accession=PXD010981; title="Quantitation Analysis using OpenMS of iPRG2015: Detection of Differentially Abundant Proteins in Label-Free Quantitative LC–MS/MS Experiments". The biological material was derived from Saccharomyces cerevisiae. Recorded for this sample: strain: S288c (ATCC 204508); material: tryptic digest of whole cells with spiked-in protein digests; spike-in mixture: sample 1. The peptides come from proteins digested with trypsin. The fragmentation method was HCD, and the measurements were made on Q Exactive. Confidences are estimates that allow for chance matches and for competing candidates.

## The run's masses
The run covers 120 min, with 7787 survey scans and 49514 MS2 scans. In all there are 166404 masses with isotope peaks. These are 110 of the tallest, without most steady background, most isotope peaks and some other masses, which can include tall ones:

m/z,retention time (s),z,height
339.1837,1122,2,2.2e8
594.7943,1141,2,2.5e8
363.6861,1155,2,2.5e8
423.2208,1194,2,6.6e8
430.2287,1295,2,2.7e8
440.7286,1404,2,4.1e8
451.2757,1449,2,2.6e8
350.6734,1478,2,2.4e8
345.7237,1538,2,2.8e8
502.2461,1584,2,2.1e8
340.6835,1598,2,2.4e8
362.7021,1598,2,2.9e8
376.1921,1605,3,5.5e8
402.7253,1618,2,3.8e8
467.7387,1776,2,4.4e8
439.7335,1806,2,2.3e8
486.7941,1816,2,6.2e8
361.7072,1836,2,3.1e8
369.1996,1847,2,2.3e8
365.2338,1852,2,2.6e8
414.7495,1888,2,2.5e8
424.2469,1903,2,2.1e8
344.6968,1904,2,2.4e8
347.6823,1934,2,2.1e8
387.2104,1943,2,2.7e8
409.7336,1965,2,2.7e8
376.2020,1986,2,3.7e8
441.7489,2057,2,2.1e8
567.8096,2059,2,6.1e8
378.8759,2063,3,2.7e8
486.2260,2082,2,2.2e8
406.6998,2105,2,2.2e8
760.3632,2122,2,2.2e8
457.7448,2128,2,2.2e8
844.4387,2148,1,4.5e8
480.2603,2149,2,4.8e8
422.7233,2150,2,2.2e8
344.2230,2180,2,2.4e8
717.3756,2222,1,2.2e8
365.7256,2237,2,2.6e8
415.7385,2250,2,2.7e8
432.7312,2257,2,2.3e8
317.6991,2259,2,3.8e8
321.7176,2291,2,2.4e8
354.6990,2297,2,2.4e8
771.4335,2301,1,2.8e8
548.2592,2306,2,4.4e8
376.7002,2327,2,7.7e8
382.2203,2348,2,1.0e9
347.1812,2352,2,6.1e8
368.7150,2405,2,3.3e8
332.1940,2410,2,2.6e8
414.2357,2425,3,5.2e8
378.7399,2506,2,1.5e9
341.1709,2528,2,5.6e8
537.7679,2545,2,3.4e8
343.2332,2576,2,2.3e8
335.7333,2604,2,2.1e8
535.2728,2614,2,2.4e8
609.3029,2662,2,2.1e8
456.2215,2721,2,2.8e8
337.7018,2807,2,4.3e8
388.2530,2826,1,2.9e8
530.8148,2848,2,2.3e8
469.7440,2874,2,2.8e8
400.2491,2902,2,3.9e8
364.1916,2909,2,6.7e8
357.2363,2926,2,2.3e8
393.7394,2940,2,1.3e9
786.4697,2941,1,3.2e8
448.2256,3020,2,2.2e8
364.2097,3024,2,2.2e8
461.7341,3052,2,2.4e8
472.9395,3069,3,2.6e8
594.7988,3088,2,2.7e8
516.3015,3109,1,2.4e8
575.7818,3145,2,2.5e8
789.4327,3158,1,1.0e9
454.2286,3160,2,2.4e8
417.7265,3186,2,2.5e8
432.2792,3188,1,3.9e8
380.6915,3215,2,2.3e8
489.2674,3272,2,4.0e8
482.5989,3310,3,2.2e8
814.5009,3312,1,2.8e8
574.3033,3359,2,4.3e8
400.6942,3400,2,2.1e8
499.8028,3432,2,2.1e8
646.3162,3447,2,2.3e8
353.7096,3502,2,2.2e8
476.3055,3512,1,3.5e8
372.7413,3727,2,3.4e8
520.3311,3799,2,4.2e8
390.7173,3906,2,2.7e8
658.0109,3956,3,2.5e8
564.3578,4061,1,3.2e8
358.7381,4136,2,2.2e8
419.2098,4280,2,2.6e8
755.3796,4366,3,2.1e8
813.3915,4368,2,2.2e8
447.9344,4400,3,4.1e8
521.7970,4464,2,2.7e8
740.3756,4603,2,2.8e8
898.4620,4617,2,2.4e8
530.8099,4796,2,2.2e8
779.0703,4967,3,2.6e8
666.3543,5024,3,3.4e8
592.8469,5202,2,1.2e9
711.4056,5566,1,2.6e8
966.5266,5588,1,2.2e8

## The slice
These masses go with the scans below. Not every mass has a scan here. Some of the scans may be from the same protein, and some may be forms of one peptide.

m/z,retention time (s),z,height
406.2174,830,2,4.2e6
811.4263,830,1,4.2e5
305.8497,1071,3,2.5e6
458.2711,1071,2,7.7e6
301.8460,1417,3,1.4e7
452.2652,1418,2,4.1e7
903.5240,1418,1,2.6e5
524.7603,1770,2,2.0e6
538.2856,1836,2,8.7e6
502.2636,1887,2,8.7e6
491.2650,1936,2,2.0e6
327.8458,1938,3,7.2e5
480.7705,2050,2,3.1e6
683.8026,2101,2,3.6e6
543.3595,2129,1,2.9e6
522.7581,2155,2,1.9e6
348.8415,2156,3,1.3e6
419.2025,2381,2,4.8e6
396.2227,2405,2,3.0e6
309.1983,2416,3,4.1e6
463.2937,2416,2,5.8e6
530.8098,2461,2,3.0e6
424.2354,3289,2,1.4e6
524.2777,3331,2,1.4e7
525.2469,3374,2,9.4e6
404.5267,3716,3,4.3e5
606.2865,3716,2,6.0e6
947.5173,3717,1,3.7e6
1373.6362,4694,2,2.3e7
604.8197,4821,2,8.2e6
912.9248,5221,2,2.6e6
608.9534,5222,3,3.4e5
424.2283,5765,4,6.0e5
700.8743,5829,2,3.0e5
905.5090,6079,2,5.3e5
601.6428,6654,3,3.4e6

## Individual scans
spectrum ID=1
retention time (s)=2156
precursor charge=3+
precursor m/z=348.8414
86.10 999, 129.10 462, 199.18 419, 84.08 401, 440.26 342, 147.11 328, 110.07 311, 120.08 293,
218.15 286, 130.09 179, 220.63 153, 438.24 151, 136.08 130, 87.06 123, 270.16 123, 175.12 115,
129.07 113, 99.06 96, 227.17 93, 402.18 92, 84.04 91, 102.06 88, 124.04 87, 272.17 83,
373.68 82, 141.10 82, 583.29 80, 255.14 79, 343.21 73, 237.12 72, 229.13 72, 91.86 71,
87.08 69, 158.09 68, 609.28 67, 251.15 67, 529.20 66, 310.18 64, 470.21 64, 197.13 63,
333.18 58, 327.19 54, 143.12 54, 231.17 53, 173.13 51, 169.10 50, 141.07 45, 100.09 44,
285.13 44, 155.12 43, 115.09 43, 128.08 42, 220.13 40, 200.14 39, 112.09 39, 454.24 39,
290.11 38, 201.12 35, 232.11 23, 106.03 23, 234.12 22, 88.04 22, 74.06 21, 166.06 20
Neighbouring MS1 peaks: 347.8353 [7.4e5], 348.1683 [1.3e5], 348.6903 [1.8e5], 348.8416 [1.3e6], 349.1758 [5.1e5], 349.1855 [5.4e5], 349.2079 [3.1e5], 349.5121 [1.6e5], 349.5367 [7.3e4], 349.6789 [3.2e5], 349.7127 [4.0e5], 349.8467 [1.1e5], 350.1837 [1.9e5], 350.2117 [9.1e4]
Assignment: NALHFEDAK 99%
Labelled peaks:
- 74.06: y1++
- 84.04: Imm-E-H2O
- 84.08: Imm-K-NH3
- 86.10: Imm-L/I
- 87.06: a1
- 88.04: Imm-D
- 102.06: Imm-E
- 110.07: Imm-H
- 120.08: Imm-F
- 129.10: y1-H2O
- 130.09: y1-NH3
- 147.11: y1
- 158.09: a2
- 200.14: y2-H2O
- 201.12: y2-NH3
- 218.15: y2
- 333.18: y3
- 373.68: y6++
- 529.20: int. HFED
- 583.29: b5
- 609.28: y5

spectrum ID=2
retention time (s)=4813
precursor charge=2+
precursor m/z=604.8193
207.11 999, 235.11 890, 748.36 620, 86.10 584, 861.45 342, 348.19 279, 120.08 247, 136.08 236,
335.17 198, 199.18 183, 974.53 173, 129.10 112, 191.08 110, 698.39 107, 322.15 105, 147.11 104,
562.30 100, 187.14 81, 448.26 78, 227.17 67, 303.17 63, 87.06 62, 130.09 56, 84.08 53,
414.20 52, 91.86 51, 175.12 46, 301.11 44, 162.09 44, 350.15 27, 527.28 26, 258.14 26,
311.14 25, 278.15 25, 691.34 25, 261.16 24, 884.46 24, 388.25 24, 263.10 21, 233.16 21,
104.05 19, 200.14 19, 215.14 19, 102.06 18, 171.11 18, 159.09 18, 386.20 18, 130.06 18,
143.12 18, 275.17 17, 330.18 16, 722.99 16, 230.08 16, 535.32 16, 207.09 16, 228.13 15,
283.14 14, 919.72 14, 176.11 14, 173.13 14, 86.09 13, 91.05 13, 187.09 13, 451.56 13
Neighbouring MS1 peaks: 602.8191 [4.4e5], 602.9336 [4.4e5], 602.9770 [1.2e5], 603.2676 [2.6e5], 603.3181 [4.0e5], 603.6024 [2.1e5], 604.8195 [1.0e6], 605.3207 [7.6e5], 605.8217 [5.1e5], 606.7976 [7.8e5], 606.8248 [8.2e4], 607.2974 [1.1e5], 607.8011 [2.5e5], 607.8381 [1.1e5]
Assignment: SFLLGENIGMK 99%
Labelled peaks:
- 84.08: Imm-K-NH3
- 86.10: Imm-L/I
- 87.06: Imm-N
- 102.06: Imm-E
- 104.05: Imm-M
- 120.08: Imm-F
- 129.10: y1-H2O
- 130.09: y1-NH3
- 143.12: int. LG-CO
- 147.11: y1
- 171.11: int. LG
- 199.18: int. LL-CO
- 200.14: int. NI-CO
- 207.11: a2
- 227.17: int. LL
- 228.13: int. NI
- 233.16: int. FL-CO
- 235.11: b2
- 261.16: int. FL
- 278.15: y2
- 301.11: int. GEN
- 330.18: b3-H2O
- 335.17: y3
- 348.19: b3
- 414.20: int. LGEN
- 448.26: y4
- 562.30: y5
- 691.34: y6
- 748.36: y7
- 861.45: y8
- 974.53: y9

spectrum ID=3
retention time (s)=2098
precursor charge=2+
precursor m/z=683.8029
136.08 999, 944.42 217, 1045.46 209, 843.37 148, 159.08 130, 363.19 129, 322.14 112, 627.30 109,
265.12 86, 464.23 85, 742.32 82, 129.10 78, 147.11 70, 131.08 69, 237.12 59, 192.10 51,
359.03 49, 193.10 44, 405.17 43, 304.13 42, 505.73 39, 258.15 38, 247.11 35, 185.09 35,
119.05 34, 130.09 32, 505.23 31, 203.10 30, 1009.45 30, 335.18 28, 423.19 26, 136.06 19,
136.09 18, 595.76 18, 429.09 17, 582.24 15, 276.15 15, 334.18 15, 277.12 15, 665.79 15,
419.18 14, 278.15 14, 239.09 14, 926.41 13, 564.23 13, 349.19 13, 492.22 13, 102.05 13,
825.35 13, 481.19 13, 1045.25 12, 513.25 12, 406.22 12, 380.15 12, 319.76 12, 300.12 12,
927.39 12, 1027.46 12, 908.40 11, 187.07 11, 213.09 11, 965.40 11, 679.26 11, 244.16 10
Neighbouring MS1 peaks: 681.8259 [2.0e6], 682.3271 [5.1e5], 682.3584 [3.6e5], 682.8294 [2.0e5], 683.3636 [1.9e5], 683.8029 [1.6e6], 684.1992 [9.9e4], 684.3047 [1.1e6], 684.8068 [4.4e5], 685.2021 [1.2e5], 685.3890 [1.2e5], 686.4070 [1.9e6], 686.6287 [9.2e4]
Assignment: TGYTTTDYTSEK 99%
Labelled peaks:
- 102.05: Imm-E
- 129.10: y1-H2O
- 130.09: y1-NH3
- 131.08: a2
- 136.08: Imm-Y
- 147.11: y1
- 159.08: b2
- 185.09: int. TT-H2O
- 203.10: int. TT
- 237.12: int. YT-CO
- 247.11: int. YT-H2O
- 258.15: y2-H2O
- 265.12: int. YT
- 276.15: y2
- 304.13: b3-H2O
- 322.14: b3
- 363.19: y3
- 380.15: int. TDY
- 405.17: b4-H2O
- 419.18: int. TTTD
- 464.23: y4
- 481.19: int. TTDY
- 595.76: y10-H2O++
- 627.30: y5
- 742.32: y6
- 825.35: y7-H2O
- 843.37: y7
- 926.41: y8-H2O
- 927.39: y8-NH3
- 944.42: y8
- 1027.46: y9-H2O
- 1045.46: y9

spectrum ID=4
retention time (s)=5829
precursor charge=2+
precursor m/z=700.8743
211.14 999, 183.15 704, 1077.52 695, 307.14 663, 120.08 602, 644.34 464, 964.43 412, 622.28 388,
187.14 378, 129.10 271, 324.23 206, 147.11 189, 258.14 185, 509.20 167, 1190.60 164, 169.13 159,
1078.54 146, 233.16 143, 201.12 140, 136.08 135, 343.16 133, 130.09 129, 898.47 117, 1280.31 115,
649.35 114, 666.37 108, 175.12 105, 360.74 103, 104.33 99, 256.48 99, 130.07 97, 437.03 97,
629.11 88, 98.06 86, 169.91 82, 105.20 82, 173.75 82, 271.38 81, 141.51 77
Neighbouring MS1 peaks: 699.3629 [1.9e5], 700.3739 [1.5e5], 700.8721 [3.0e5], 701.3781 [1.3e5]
Assignment: IPLLNDILSDC(+57.02)K 99%
Labelled peaks:
- 129.10: y1-H2O
- 130.09: y1-NH3
- 147.11: y1
- 183.15: a2
- 201.12: int. LS
- 211.14: b2
- 307.14: y2
- 324.23: b3
- 343.16: int. LND
- 509.20: y4
- 622.28: y5
- 644.34: y11++
- 649.35: b6-NH3
- 666.37: b6
- 964.43: y8
- 1077.52: y9
- 1190.60: y10

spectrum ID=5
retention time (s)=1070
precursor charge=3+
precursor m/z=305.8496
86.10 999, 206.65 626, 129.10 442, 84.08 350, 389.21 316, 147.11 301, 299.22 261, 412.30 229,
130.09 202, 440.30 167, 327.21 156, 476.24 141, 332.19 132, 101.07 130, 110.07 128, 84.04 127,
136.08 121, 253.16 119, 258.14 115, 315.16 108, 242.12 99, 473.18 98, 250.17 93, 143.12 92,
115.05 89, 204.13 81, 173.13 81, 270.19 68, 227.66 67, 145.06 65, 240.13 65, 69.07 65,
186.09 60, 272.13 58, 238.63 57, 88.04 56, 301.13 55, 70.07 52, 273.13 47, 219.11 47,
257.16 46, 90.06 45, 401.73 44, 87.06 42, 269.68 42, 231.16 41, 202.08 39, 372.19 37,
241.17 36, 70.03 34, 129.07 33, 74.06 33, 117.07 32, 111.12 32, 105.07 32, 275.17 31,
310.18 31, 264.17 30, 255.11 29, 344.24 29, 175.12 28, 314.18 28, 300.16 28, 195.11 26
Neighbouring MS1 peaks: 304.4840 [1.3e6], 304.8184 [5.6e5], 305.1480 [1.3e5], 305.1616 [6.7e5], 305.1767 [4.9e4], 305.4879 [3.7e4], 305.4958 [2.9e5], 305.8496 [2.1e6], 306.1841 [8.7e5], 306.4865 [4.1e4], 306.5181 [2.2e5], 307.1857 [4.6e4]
Assignment: IRGLSGGQK 99%
Labelled peaks:
- 74.06: y1++
- 84.04: Imm-Q-NH3
- 84.08: Imm-K-NH3
- 86.10: Imm-L/I
- 87.06: int. GG-CO
- 101.07: Imm-Q
- 115.05: int. GG
- 117.07: int. SG-CO
- 129.10: y1-H2O
- 130.09: y1-NH3
- 145.06: int. SG
- 147.11: y1
- 186.09: int. GQ
- 195.11: y4++
- 202.08: int. SGG
- 238.63: y5++
- 253.16: b2-NH3
- 257.16: y2-H2O
- 258.14: y2-NH3
- 264.17: b5++
- 270.19: b2
- 275.17: y2
- 299.22: a3
- 310.18: b3-NH3
- 314.18: y3-H2O
- 315.16: y3-NH3
- 327.21: b3
- 332.19: y3
- 372.19: y4-NH3
- 389.21: y4
- 401.73: y8++
- 412.30: a4
- 440.30: b4
- 476.24: y5

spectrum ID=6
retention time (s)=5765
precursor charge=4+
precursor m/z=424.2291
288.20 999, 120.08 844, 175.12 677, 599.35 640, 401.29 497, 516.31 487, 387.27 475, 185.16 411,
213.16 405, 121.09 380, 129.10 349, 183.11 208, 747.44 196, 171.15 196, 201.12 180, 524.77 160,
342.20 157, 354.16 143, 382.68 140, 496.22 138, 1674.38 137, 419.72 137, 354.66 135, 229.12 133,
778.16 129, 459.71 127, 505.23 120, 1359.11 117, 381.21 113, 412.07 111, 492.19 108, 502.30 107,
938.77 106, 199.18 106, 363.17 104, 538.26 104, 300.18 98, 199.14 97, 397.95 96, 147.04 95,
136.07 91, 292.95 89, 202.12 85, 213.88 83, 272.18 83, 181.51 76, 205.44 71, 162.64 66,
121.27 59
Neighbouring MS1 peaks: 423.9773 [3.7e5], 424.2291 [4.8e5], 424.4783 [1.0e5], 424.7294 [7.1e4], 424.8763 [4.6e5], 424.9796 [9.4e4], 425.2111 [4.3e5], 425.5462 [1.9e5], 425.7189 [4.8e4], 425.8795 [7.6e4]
Assignment: not identified

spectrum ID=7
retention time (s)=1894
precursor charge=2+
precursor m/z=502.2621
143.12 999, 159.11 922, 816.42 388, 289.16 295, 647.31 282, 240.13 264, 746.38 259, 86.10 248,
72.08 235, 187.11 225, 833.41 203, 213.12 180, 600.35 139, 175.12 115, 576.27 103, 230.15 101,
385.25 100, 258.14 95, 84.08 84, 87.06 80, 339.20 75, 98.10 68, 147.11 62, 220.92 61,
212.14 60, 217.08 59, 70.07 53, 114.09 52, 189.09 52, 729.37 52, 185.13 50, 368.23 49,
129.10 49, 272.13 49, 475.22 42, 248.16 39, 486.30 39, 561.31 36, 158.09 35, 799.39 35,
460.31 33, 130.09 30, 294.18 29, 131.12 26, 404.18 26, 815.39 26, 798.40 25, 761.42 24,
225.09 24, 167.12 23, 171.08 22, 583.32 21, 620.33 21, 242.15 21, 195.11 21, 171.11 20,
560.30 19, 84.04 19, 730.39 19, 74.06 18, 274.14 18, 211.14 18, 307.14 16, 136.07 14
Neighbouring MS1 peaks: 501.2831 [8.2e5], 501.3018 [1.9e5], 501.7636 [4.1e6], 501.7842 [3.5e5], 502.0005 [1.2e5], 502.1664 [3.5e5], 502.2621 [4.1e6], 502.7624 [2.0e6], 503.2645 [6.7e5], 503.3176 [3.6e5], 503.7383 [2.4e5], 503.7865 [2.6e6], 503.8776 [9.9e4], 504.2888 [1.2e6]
Assignment: (+57.02)-LSVATADNR 85%
Labelled peaks:
- 72.08: Imm-V
- 74.06: Imm-T
- 86.10: Imm-L/I
- 87.06: Imm-N
- 143.12: a1
- 158.09: y1-NH3
- 159.11: int. SV-CO
- 171.11: b1
- 175.12: y1
- 187.11: int. SV
- 230.15: a2
- 240.13: b2-H2O
- 258.14: b2
- 272.13: y2-NH3
- 289.16: y2
- 339.20: b3-H2O
- 404.18: y3
- 475.22: y4
- 576.27: y5
- 647.31: y6
- 746.38: y7
- 815.39: y8-H2O
- 833.41: y8

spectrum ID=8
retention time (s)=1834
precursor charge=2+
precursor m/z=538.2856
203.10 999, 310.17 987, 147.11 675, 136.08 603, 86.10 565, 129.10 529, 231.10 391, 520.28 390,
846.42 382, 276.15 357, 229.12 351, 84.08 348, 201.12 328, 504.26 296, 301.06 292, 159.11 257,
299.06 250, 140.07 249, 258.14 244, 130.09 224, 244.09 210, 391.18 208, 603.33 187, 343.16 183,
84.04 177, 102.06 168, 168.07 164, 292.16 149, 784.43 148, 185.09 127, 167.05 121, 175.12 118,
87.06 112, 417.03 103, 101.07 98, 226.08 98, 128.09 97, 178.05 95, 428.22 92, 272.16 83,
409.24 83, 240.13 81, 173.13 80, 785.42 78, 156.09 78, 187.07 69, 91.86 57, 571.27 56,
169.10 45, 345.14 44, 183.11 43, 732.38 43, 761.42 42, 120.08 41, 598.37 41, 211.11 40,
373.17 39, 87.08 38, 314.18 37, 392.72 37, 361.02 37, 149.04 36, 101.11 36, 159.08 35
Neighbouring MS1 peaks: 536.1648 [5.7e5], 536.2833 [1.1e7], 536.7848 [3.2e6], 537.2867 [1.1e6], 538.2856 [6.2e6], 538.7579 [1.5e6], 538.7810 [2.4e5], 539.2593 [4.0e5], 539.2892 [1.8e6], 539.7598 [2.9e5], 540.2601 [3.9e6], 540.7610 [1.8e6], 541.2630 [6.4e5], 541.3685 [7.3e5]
Assignment: no reliable match

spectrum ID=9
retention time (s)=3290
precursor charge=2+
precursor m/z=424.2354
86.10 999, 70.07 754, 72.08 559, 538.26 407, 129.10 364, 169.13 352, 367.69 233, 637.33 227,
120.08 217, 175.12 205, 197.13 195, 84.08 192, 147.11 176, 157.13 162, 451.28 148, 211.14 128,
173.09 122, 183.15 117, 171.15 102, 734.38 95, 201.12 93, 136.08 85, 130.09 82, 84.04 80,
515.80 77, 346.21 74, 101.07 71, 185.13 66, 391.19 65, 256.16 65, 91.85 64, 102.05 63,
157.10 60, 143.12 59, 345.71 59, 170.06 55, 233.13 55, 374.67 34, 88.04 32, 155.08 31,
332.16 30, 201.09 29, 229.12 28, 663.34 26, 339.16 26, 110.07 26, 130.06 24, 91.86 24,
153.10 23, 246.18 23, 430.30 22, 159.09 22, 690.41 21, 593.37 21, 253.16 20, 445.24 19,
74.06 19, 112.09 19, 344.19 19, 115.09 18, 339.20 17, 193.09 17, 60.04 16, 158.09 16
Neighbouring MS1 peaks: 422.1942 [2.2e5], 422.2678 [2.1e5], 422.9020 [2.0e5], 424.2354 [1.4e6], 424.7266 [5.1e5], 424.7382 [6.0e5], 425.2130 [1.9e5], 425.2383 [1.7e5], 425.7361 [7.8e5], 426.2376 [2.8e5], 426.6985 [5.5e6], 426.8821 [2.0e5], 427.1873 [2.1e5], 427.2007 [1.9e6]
Assignment: LPVFTDR 75%
Labelled peaks:
- 70.07: Imm-P
- 72.08: Imm-V
- 74.06: Imm-T
- 86.10: Imm-L/I
- 88.04: Imm-D
- 112.09: Imm-R-NH3
- 120.08: Imm-F
- 158.09: y1-NH3
- 169.13: int. PV-CO
- 175.12: y1
- 183.15: a2
- 197.13: int. PV
- 211.14: b2
- 344.19: int. PVF
- 367.69: y6++
- 391.19: y3
- 445.24: int. PVFT
- 538.26: y4
- 637.33: y5
- 734.38: y6

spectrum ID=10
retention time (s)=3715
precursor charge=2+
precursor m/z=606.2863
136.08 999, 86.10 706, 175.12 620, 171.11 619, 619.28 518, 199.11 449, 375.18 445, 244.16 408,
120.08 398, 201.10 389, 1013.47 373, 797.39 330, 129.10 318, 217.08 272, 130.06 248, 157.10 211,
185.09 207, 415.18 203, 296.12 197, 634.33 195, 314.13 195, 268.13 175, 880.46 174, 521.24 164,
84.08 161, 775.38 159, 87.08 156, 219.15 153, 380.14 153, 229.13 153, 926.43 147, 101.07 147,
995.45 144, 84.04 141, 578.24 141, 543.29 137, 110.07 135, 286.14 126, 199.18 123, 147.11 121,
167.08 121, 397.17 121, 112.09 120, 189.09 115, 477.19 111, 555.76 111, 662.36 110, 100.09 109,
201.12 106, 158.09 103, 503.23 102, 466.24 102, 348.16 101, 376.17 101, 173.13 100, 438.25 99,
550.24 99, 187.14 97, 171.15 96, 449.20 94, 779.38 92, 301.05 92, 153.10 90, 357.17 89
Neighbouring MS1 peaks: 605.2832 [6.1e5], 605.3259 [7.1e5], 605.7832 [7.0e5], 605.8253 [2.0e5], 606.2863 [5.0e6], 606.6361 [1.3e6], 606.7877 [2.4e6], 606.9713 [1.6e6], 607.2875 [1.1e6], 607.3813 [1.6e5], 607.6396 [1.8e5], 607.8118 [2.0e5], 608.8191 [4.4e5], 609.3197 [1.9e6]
Assignment: TPSEYIQW(+31.99)R 90%
Labelled peaks:
- 84.04: Imm-E-H2O
- 86.10: Imm-L/I
- 101.07: Imm-Q
- 112.09: Imm-R-NH3
- 136.08: Imm-Y
- 157.10: int. PS-CO
- 158.09: y1-NH3
- 167.08: int. PS-H2O
- 171.11: a2
- 175.12: y1
- 185.09: int. PS
- 189.09: int. SE-CO
- 199.11: b2
- 217.08: int. SE
- 268.13: b3-H2O
- 286.14: b3
- 296.12: int. PSE-H2O
- 314.13: int. PSE
- 375.18: y2-H2O
- 380.14: int. SEY
- 397.17: b4-H2O
- 415.18: b4
- 503.23: y3-H2O
- 521.24: y3
- 555.76: y8++
- 578.24: b5
- 634.33: y4
- 797.39: y5
- 926.43: y6
- 995.45: y7-H2O
- 1013.47: y7

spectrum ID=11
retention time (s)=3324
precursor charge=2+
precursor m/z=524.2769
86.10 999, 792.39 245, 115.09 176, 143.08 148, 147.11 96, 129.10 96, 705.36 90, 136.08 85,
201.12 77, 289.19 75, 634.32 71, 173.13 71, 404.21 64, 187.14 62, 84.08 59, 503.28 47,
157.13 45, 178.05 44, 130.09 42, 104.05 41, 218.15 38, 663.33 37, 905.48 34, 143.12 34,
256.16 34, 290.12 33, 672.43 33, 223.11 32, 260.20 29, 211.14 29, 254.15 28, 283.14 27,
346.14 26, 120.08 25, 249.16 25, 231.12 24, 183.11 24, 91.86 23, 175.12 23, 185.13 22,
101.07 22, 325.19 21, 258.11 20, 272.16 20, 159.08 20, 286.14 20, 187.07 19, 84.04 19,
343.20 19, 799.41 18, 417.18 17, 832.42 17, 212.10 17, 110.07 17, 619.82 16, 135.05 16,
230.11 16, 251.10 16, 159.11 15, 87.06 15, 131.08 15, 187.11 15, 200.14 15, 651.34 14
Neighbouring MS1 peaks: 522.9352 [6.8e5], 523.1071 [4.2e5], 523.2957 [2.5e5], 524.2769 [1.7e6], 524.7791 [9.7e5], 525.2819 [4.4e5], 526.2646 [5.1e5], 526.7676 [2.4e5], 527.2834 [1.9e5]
Assignment: AAISAMVDAAK 99%
Labelled peaks:
- 84.08: Imm-K-NH3
- 86.10: Imm-L/I
- 104.05: Imm-M
- 115.09: a2
- 129.10: y1-H2O
- 130.09: y1-NH3
- 131.08: int. SA-CO
- 143.08: b2
- 147.11: y1
- 157.13: int. AI-CO
- 159.08: int. SA
- 185.13: int. AI
- 187.07: int. DA
- 200.14: y2-H2O
- 201.12: y2-NH3
- 218.15: y2
- 231.12: int. MV
- 256.16: b3
- 258.11: int. DAA
- 272.16: y3-NH3
- 286.14: int. VDA
- 289.19: y3
- 290.12: int. SAM
- 325.19: b4-H2O
- 343.20: b4
- 346.14: int. MVD
- 404.21: y4
- 417.18: int. AMVD
- 503.28: y5
- 634.32: y6
- 705.36: y7
- 792.39: y8
- 905.48: y9

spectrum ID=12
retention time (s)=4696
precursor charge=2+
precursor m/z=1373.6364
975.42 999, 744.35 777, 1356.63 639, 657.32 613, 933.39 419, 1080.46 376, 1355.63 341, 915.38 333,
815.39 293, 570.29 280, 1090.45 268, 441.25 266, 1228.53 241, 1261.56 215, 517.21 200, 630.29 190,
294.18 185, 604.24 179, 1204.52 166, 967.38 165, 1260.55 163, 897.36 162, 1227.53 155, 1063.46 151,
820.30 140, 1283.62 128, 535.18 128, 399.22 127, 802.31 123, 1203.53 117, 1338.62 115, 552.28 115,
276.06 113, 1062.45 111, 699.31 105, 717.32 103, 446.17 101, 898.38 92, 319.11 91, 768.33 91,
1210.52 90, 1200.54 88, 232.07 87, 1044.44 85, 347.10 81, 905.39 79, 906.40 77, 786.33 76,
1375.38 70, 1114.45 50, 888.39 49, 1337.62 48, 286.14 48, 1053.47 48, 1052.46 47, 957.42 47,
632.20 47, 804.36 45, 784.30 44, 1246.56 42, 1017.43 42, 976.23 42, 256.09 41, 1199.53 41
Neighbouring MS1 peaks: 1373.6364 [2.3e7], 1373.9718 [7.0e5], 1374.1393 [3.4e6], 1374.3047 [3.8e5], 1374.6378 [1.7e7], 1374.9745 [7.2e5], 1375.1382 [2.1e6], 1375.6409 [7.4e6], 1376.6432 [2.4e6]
Assignment: none found

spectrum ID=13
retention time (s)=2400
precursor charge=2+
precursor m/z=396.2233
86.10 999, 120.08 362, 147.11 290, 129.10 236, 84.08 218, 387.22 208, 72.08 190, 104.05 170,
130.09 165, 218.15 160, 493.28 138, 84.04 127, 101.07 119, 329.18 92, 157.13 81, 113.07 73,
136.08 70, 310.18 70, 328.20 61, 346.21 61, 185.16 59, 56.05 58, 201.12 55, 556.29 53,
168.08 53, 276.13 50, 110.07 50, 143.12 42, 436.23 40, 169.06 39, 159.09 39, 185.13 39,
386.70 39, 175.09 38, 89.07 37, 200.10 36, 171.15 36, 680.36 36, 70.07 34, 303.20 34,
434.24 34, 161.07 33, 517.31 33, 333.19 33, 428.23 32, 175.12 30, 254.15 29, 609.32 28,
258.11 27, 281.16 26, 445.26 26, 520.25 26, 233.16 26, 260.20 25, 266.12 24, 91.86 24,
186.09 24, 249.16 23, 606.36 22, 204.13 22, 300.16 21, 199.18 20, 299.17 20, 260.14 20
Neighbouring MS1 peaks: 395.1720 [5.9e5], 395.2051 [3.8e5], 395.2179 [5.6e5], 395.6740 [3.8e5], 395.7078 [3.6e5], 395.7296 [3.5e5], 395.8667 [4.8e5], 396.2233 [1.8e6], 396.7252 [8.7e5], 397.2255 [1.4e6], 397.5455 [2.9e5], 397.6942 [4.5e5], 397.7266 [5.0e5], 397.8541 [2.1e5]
Assignment: QGLFQAK 99%
Labelled peaks:
- 84.04: Imm-Q-NH3
- 84.08: Imm-K-NH3
- 86.10: Imm-L/I
- 101.07: a1
- 120.08: Imm-F
- 129.10: y1-H2O
- 130.09: y1-NH3
- 147.11: y1
- 168.08: b2-H2O
- 169.06: b2-NH3
- 186.09: b2
- 200.10: int. QA
- 201.12: y2-NH3
- 218.15: y2
- 276.13: int. FQ
- 281.16: b3-H2O
- 299.17: b3
- 328.20: y3-H2O
- 329.18: y3-NH3
- 346.21: y3
- 387.22: prec-H2O++
- 428.23: b4-H2O
- 493.28: y4
- 556.29: b5-H2O
- 606.36: y5

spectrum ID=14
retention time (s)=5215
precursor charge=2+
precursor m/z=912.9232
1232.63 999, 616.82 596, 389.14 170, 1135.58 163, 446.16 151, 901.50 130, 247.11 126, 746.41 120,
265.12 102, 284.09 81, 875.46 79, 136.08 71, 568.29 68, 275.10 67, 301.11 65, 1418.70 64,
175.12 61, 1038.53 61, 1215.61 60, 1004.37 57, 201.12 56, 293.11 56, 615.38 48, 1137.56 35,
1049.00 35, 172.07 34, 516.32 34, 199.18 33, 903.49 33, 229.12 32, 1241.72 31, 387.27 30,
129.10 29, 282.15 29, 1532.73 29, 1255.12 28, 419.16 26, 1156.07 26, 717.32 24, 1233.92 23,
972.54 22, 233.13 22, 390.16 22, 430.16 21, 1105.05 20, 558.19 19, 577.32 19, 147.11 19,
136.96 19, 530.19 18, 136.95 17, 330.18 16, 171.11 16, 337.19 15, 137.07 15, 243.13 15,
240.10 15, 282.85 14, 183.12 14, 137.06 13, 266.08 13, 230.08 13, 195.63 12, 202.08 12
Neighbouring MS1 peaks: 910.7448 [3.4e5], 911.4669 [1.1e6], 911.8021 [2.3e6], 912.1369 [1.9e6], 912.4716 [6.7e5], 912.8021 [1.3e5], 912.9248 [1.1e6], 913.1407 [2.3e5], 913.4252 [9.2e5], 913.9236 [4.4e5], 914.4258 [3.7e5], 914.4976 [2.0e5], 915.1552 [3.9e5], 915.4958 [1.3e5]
Assignment: EYNGEPPYEMVELVR 99%
Labelled peaks:
- 136.08: Imm-Y
- 172.07: int. NG
- 175.12: y1
- 201.12: int. VE-CO
- 229.12: int. VE
- 243.13: int. EL
- 265.12: a2
- 275.10: b2-H2O
- 293.11: b2
- 301.11: int. NGE
- 387.27: y3
- 389.14: b3-H2O
- 390.16: int. PYE
- 446.16: b4-H2O
- 516.32: y4
- 568.29: y9++
- 615.38: y5
- 616.82: y10++
- 717.32: int. PPYEMV
- 746.41: y6
- 875.46: y7
- 1038.53: y8
- 1135.58: y9
- 1215.61: y10-NH3
- 1232.63: y10
- 1418.70: y12
- 1532.73: y13

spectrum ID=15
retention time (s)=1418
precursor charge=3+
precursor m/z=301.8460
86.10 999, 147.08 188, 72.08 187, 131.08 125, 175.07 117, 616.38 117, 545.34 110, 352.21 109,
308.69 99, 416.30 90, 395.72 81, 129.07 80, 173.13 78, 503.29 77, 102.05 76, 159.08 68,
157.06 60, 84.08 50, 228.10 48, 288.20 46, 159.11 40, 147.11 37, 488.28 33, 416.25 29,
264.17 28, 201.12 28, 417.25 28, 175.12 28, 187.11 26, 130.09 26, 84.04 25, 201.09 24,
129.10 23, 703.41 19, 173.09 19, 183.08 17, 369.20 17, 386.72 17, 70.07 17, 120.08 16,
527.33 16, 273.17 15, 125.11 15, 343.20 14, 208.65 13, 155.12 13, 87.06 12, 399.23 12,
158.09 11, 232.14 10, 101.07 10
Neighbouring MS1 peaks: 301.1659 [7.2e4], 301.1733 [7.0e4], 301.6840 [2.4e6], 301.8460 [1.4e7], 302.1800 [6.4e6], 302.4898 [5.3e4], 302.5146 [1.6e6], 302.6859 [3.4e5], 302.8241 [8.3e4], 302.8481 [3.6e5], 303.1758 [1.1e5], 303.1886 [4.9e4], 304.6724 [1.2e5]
Assignment: LSSAELRK 99%
Labelled peaks:
- 84.04: Imm-E-H2O
- 84.08: Imm-K-NH3
- 86.10: Imm-L/I
- 102.05: Imm-E
- 129.10: y1-H2O
- 130.09: y1-NH3
- 131.08: int. SA-CO
- 147.08: int. SS-CO
- 147.11: y1
- 157.06: int. SS-H2O
- 159.08: int. SA
- 173.09: int. AE-CO
- 173.13: a2
- 175.07: int. SS
- 183.08: int. AE-H2O
- 201.09: int. AE
- 201.12: b2
- 208.65: y3++
- 264.17: y4-H2O++
- 273.17: y4++
- 308.69: y5++
- 343.20: y6-H2O++
- 352.21: y6++
- 386.72: y7-H2O++
- 395.72: y7++
- 416.30: y3
- 527.33: y4-H2O
- 545.34: y4
- 616.38: y5
- 703.41: y6

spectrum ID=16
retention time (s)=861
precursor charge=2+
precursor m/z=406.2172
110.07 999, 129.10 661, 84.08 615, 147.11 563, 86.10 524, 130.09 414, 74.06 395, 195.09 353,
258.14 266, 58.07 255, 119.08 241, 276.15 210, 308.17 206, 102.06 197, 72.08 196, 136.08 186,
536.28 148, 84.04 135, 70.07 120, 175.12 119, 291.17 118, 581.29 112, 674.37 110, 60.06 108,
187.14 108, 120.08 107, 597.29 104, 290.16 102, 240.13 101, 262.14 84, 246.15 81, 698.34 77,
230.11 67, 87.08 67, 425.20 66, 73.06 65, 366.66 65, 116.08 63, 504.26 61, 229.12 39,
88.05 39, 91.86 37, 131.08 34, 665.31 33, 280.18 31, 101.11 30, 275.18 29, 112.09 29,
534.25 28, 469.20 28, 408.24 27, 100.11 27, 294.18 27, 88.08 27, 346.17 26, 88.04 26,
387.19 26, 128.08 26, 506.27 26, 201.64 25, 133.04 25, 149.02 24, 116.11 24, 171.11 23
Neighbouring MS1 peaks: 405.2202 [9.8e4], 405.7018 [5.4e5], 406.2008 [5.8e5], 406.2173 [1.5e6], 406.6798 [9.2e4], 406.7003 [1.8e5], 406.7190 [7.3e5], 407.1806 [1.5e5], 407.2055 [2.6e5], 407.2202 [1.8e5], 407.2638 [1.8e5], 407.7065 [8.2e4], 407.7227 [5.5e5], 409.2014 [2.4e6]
Assignment: HGIVEEK 99%
Labelled peaks:
- 72.08: Imm-V
- 84.04: Imm-E-H2O
- 84.08: Imm-K-NH3
- 86.10: Imm-L/I
- 101.11: Imm-K
- 102.06: Imm-E
- 110.07: Imm-H
- 129.10: y1-H2O
- 130.09: y1-NH3
- 147.11: y1
- 171.11: int. GI
- 195.09: b2
- 229.12: int. VE
- 258.14: y2-H2O
- 276.15: y2
- 280.18: a3
- 290.16: b3-H2O
- 308.17: b3
- 387.19: y3-H2O
- 504.26: y4
- 536.28: b5
- 674.37: y6

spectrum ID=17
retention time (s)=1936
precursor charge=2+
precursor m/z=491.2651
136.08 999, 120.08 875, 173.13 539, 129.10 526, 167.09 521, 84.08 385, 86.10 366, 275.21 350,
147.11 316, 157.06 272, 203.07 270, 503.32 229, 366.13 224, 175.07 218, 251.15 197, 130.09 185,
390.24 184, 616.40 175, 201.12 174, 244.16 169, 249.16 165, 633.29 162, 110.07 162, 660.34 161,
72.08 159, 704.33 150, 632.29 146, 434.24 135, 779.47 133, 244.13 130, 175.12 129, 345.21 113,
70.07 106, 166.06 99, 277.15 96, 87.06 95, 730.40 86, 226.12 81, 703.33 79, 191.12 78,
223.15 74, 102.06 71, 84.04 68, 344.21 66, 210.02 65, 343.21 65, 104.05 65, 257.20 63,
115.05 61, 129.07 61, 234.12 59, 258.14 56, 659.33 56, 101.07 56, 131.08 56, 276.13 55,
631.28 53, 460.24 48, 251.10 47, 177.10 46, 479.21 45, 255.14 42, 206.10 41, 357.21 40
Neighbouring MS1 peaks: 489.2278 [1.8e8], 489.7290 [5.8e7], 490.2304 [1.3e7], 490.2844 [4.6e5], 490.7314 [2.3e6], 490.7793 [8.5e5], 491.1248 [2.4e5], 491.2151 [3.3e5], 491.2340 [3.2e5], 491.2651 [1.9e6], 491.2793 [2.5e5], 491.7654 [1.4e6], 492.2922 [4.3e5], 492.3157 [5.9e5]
Assignment: SDYLIDKK 99%
Labelled peaks:
- 84.08: Imm-K-NH3
- 86.10: Imm-L/I
- 129.10: y1-H2O
- 130.09: y1-NH3
- 136.08: Imm-Y
- 147.11: y1
- 175.07: a2
- 203.07: b2
- 257.20: y2-H2O
- 275.21: y2
- 357.21: int. IDK
- 366.13: b3
- 390.24: y3
- 479.21: b4
- 503.32: y4
- 616.40: y5
- 779.47: y6

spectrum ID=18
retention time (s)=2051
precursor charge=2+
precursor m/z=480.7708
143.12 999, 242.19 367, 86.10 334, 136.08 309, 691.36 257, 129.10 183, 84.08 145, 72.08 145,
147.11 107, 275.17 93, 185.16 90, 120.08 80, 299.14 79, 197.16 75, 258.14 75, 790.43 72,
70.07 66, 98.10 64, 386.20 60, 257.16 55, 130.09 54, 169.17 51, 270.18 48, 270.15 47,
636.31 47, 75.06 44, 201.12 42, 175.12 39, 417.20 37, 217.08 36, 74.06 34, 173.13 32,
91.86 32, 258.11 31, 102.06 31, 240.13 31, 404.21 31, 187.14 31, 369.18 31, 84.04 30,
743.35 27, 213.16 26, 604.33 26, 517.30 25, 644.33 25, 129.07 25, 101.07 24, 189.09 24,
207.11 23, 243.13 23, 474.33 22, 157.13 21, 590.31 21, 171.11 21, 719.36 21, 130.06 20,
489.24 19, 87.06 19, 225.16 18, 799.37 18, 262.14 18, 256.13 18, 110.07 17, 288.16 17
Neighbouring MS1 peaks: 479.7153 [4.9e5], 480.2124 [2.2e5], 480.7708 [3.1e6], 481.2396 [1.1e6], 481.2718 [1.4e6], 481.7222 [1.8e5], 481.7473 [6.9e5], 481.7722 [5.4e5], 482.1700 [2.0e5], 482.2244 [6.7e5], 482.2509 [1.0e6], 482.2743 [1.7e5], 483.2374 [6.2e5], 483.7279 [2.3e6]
Assignment: (+57.02)-IVSSIEQK 90%
Labelled peaks:
- 72.08: Imm-V
- 84.04: Imm-E-H2O
- 84.08: Imm-K-NH3
- 86.10: Imm-L/I
- 101.07: Imm-Q
- 102.06: Imm-E
- 129.10: y1-H2O
- 130.09: y1-NH3
- 143.12: a1
- 147.11: y1
- 171.11: b1
- 173.13: int. SI-CO
- 201.12: int. SI
- 242.19: a2
- 243.13: int. IE
- 257.16: y2-H2O
- 258.11: int. EQ
- 258.14: y2-NH3
- 270.15: int. SSI-H2O
- 270.18: b2
- 275.17: y2
- 288.16: int. SSI
- 386.20: y3-H2O
- 404.21: y3
- 417.20: int. SSIE
- 517.30: y4
- 604.33: y5
- 691.36: y6
- 790.43: y7

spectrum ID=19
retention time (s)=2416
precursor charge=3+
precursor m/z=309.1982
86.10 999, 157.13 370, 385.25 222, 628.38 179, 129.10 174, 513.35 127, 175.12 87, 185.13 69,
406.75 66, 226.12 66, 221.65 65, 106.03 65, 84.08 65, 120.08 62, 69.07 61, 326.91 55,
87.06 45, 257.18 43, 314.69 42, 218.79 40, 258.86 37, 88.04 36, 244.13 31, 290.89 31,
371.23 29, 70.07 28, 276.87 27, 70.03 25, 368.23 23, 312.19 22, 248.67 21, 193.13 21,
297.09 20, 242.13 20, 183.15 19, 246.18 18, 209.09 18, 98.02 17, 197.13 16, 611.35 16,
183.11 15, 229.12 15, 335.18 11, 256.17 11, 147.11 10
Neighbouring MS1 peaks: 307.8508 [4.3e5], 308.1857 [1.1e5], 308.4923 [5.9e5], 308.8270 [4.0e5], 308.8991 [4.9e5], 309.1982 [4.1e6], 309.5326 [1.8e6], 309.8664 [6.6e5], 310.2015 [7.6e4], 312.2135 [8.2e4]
Assignment: IAIDKPIR 99%
Labelled peaks:
- 70.07: Imm-P
- 84.08: Imm-K-NH3
- 86.10: Imm-L/I
- 88.04: Imm-D
- 157.13: a2
- 175.12: y1
- 185.13: b2
- 193.13: y3++
- 229.12: int. ID
- 244.13: int. DK
- 248.67: y4-NH3++
- 257.18: y4++
- 314.69: y5++
- 368.23: y3-NH3
- 371.23: y6++
- 385.25: y3
- 406.75: y7++
- 513.35: y4
- 611.35: y5-NH3
- 628.38: y5

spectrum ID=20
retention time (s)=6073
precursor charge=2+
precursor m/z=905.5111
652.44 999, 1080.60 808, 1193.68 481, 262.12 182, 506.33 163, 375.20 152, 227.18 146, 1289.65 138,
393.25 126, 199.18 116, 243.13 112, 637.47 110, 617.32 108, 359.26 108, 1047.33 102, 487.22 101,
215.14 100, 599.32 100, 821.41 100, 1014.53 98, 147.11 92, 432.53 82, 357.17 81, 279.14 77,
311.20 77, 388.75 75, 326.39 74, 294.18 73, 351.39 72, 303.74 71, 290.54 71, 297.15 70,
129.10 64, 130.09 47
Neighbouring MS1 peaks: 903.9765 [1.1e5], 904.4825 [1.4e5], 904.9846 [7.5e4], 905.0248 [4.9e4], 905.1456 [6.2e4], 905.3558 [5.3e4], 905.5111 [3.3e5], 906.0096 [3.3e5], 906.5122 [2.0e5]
Assignment: ELFNLLGENQPPVVIK 90%
Labelled peaks:
- 129.10: y1-H2O
- 130.09: y1-NH3
- 147.11: y1
- 199.18: int. LL-CO
- 215.14: a2
- 227.18: int. LL
- 243.13: b2
- 262.12: int. FN
- 294.18: int. PPV
- 359.26: y3
- 375.20: int. LFN
- 393.25: int. PPVV
- 487.22: b4-NH3
- 506.33: int. PPVVI
- 599.32: b5-H2O
- 617.32: b5
- 652.44: y6
- 1080.60: y10
- 1193.68: y11

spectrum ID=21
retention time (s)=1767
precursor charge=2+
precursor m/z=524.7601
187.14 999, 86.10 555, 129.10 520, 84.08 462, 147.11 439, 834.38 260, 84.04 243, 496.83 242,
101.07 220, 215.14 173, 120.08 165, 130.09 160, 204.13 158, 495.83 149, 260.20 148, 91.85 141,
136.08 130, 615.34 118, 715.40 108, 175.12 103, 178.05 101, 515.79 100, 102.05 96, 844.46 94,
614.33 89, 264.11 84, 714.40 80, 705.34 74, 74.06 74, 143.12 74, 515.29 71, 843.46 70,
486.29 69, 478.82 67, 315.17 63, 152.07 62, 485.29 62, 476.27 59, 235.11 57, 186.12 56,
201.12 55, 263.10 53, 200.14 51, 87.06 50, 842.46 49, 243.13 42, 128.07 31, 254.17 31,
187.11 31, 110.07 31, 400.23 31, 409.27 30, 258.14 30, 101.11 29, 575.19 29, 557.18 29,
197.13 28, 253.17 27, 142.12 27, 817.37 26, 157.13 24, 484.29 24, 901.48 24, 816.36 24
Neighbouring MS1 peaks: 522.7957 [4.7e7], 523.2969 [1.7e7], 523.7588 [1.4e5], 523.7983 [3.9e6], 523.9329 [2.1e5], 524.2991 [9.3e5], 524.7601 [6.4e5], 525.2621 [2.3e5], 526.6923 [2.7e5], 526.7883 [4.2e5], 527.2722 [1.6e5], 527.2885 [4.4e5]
Assignment: TIENDSEIK 99%
Labelled peaks:
- 74.06: a1
- 84.04: Imm-E-H2O
- 84.08: Imm-K-NH3
- 86.10: Imm-L/I
- 87.06: Imm-N
- 101.11: Imm-K
- 102.05: Imm-E
- 129.10: y1-H2O
- 130.09: y1-NH3
- 147.11: y1
- 187.14: a2
- 197.13: b2-H2O
- 215.14: b2
- 260.20: y2
- 476.27: y4
- 705.34: y6
- 816.36: y7-H2O
- 834.38: y7

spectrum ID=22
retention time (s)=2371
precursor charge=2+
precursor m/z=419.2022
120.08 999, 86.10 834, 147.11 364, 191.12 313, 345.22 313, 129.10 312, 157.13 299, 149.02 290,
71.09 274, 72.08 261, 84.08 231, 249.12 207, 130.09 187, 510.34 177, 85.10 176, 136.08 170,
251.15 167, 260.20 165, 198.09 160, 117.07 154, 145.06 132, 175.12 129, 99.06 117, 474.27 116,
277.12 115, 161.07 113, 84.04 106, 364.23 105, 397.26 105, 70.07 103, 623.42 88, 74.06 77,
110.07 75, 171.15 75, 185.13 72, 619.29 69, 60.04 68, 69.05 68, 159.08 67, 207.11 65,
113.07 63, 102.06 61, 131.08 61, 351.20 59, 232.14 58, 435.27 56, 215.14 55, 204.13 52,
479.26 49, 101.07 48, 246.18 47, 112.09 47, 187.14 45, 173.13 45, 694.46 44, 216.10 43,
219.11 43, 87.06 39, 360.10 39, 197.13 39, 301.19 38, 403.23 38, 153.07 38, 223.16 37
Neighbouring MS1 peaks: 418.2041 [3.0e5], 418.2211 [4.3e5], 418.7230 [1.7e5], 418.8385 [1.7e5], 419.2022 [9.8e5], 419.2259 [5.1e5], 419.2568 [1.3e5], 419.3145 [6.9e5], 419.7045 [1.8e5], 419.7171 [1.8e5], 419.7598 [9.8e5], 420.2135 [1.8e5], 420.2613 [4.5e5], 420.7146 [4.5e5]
Assignment: AFEDDIK 75%
Labelled peaks:
- 84.04: Imm-E-H2O
- 84.08: Imm-K-NH3
- 86.10: Imm-L/I
- 102.06: Imm-E
- 120.08: Imm-F
- 129.10: y1-H2O
- 130.09: y1-NH3
- 147.11: y1
- 191.12: a2
- 219.11: b2
- 260.20: y2
- 360.10: int. EDD
- 619.29: y5

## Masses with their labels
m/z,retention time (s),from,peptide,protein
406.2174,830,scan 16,HGIVEEK,TMA19
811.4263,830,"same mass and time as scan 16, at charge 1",HGIVEEK,TMA19
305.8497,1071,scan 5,IRGLSGGQK,YEF3 (or a close relative)
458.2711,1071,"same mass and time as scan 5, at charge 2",IRGLSGGQK,YEF3 (or a close relative)
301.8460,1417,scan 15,LSSAELRK,YEF3 (or a close relative)
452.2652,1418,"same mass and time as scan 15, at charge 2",LSSAELRK,YEF3 (or a close relative)
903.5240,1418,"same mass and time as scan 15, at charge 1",LSSAELRK,YEF3 (or a close relative)
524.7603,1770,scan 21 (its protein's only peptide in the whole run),TIENDSEIK,MSN2 (rests on one peptide)
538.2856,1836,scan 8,unknown,-
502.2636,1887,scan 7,(+57.02)-LSVATADNR,YEF3
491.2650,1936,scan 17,SDYLIDKK,GSH2
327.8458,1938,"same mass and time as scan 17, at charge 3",SDYLIDKK,GSH2
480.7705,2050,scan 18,(+57.02)-IVSSIEQK,BMH2 (or a close relative)
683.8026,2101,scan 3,TGYTTTDYTSEK,GSH2
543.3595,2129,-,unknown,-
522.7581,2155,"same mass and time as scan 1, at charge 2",NALHFEDAK,ARG7
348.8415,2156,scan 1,NALHFEDAK,ARG7
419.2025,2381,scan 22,AFEDDIK (uncertain),"STO1, if the peptide is right"
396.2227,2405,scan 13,QGLFQAK,SEC62
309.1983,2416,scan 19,IAIDKPIR,ALD5
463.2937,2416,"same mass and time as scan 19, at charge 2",IAIDKPIR,ALD5
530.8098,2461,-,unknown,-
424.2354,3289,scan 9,LPVFTDR (uncertain),"ELP4, if the peptide is right"
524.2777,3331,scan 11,AAISAMVDAAK,YEF3
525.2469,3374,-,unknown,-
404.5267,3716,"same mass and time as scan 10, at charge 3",TPSEYIQW(+31.99)R,YEF3 (or a close relative)
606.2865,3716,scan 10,TPSEYIQW(+31.99)R,YEF3 (or a close relative)
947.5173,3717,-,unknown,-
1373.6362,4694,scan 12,unknown,-
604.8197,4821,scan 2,SFLLGENIGMK,YEF3 (or a close relative)
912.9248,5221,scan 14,EYNGEPPYEMVELVR,STO1
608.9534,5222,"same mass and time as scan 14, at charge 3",EYNGEPPYEMVELVR,STO1
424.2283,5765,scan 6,unknown,-
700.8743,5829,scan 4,IPLLNDILSDC(+57.02)K,PCF11
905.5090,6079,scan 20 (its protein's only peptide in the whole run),ELFNLLGENQPPVVIK,SWC4 (rests on one peptide)
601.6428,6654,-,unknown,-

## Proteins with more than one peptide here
- Scans 2, 5, 7, 10, 11 and 15: 6 peptides of Elongation factor 3A (YEF3, P16521). These scans cover residues 18-26, 151-161, 751-759, 815-825, 894-902 and 1014-1021 of its 1044 residues. 4 of the peptides could also come from a close relative.
- Scans 3 and 17: 2 peptides of Glutathione synthetase GSH2 (GSH2, Q08220). These scans cover residues 129-136 and 286-297 of its 491 residues.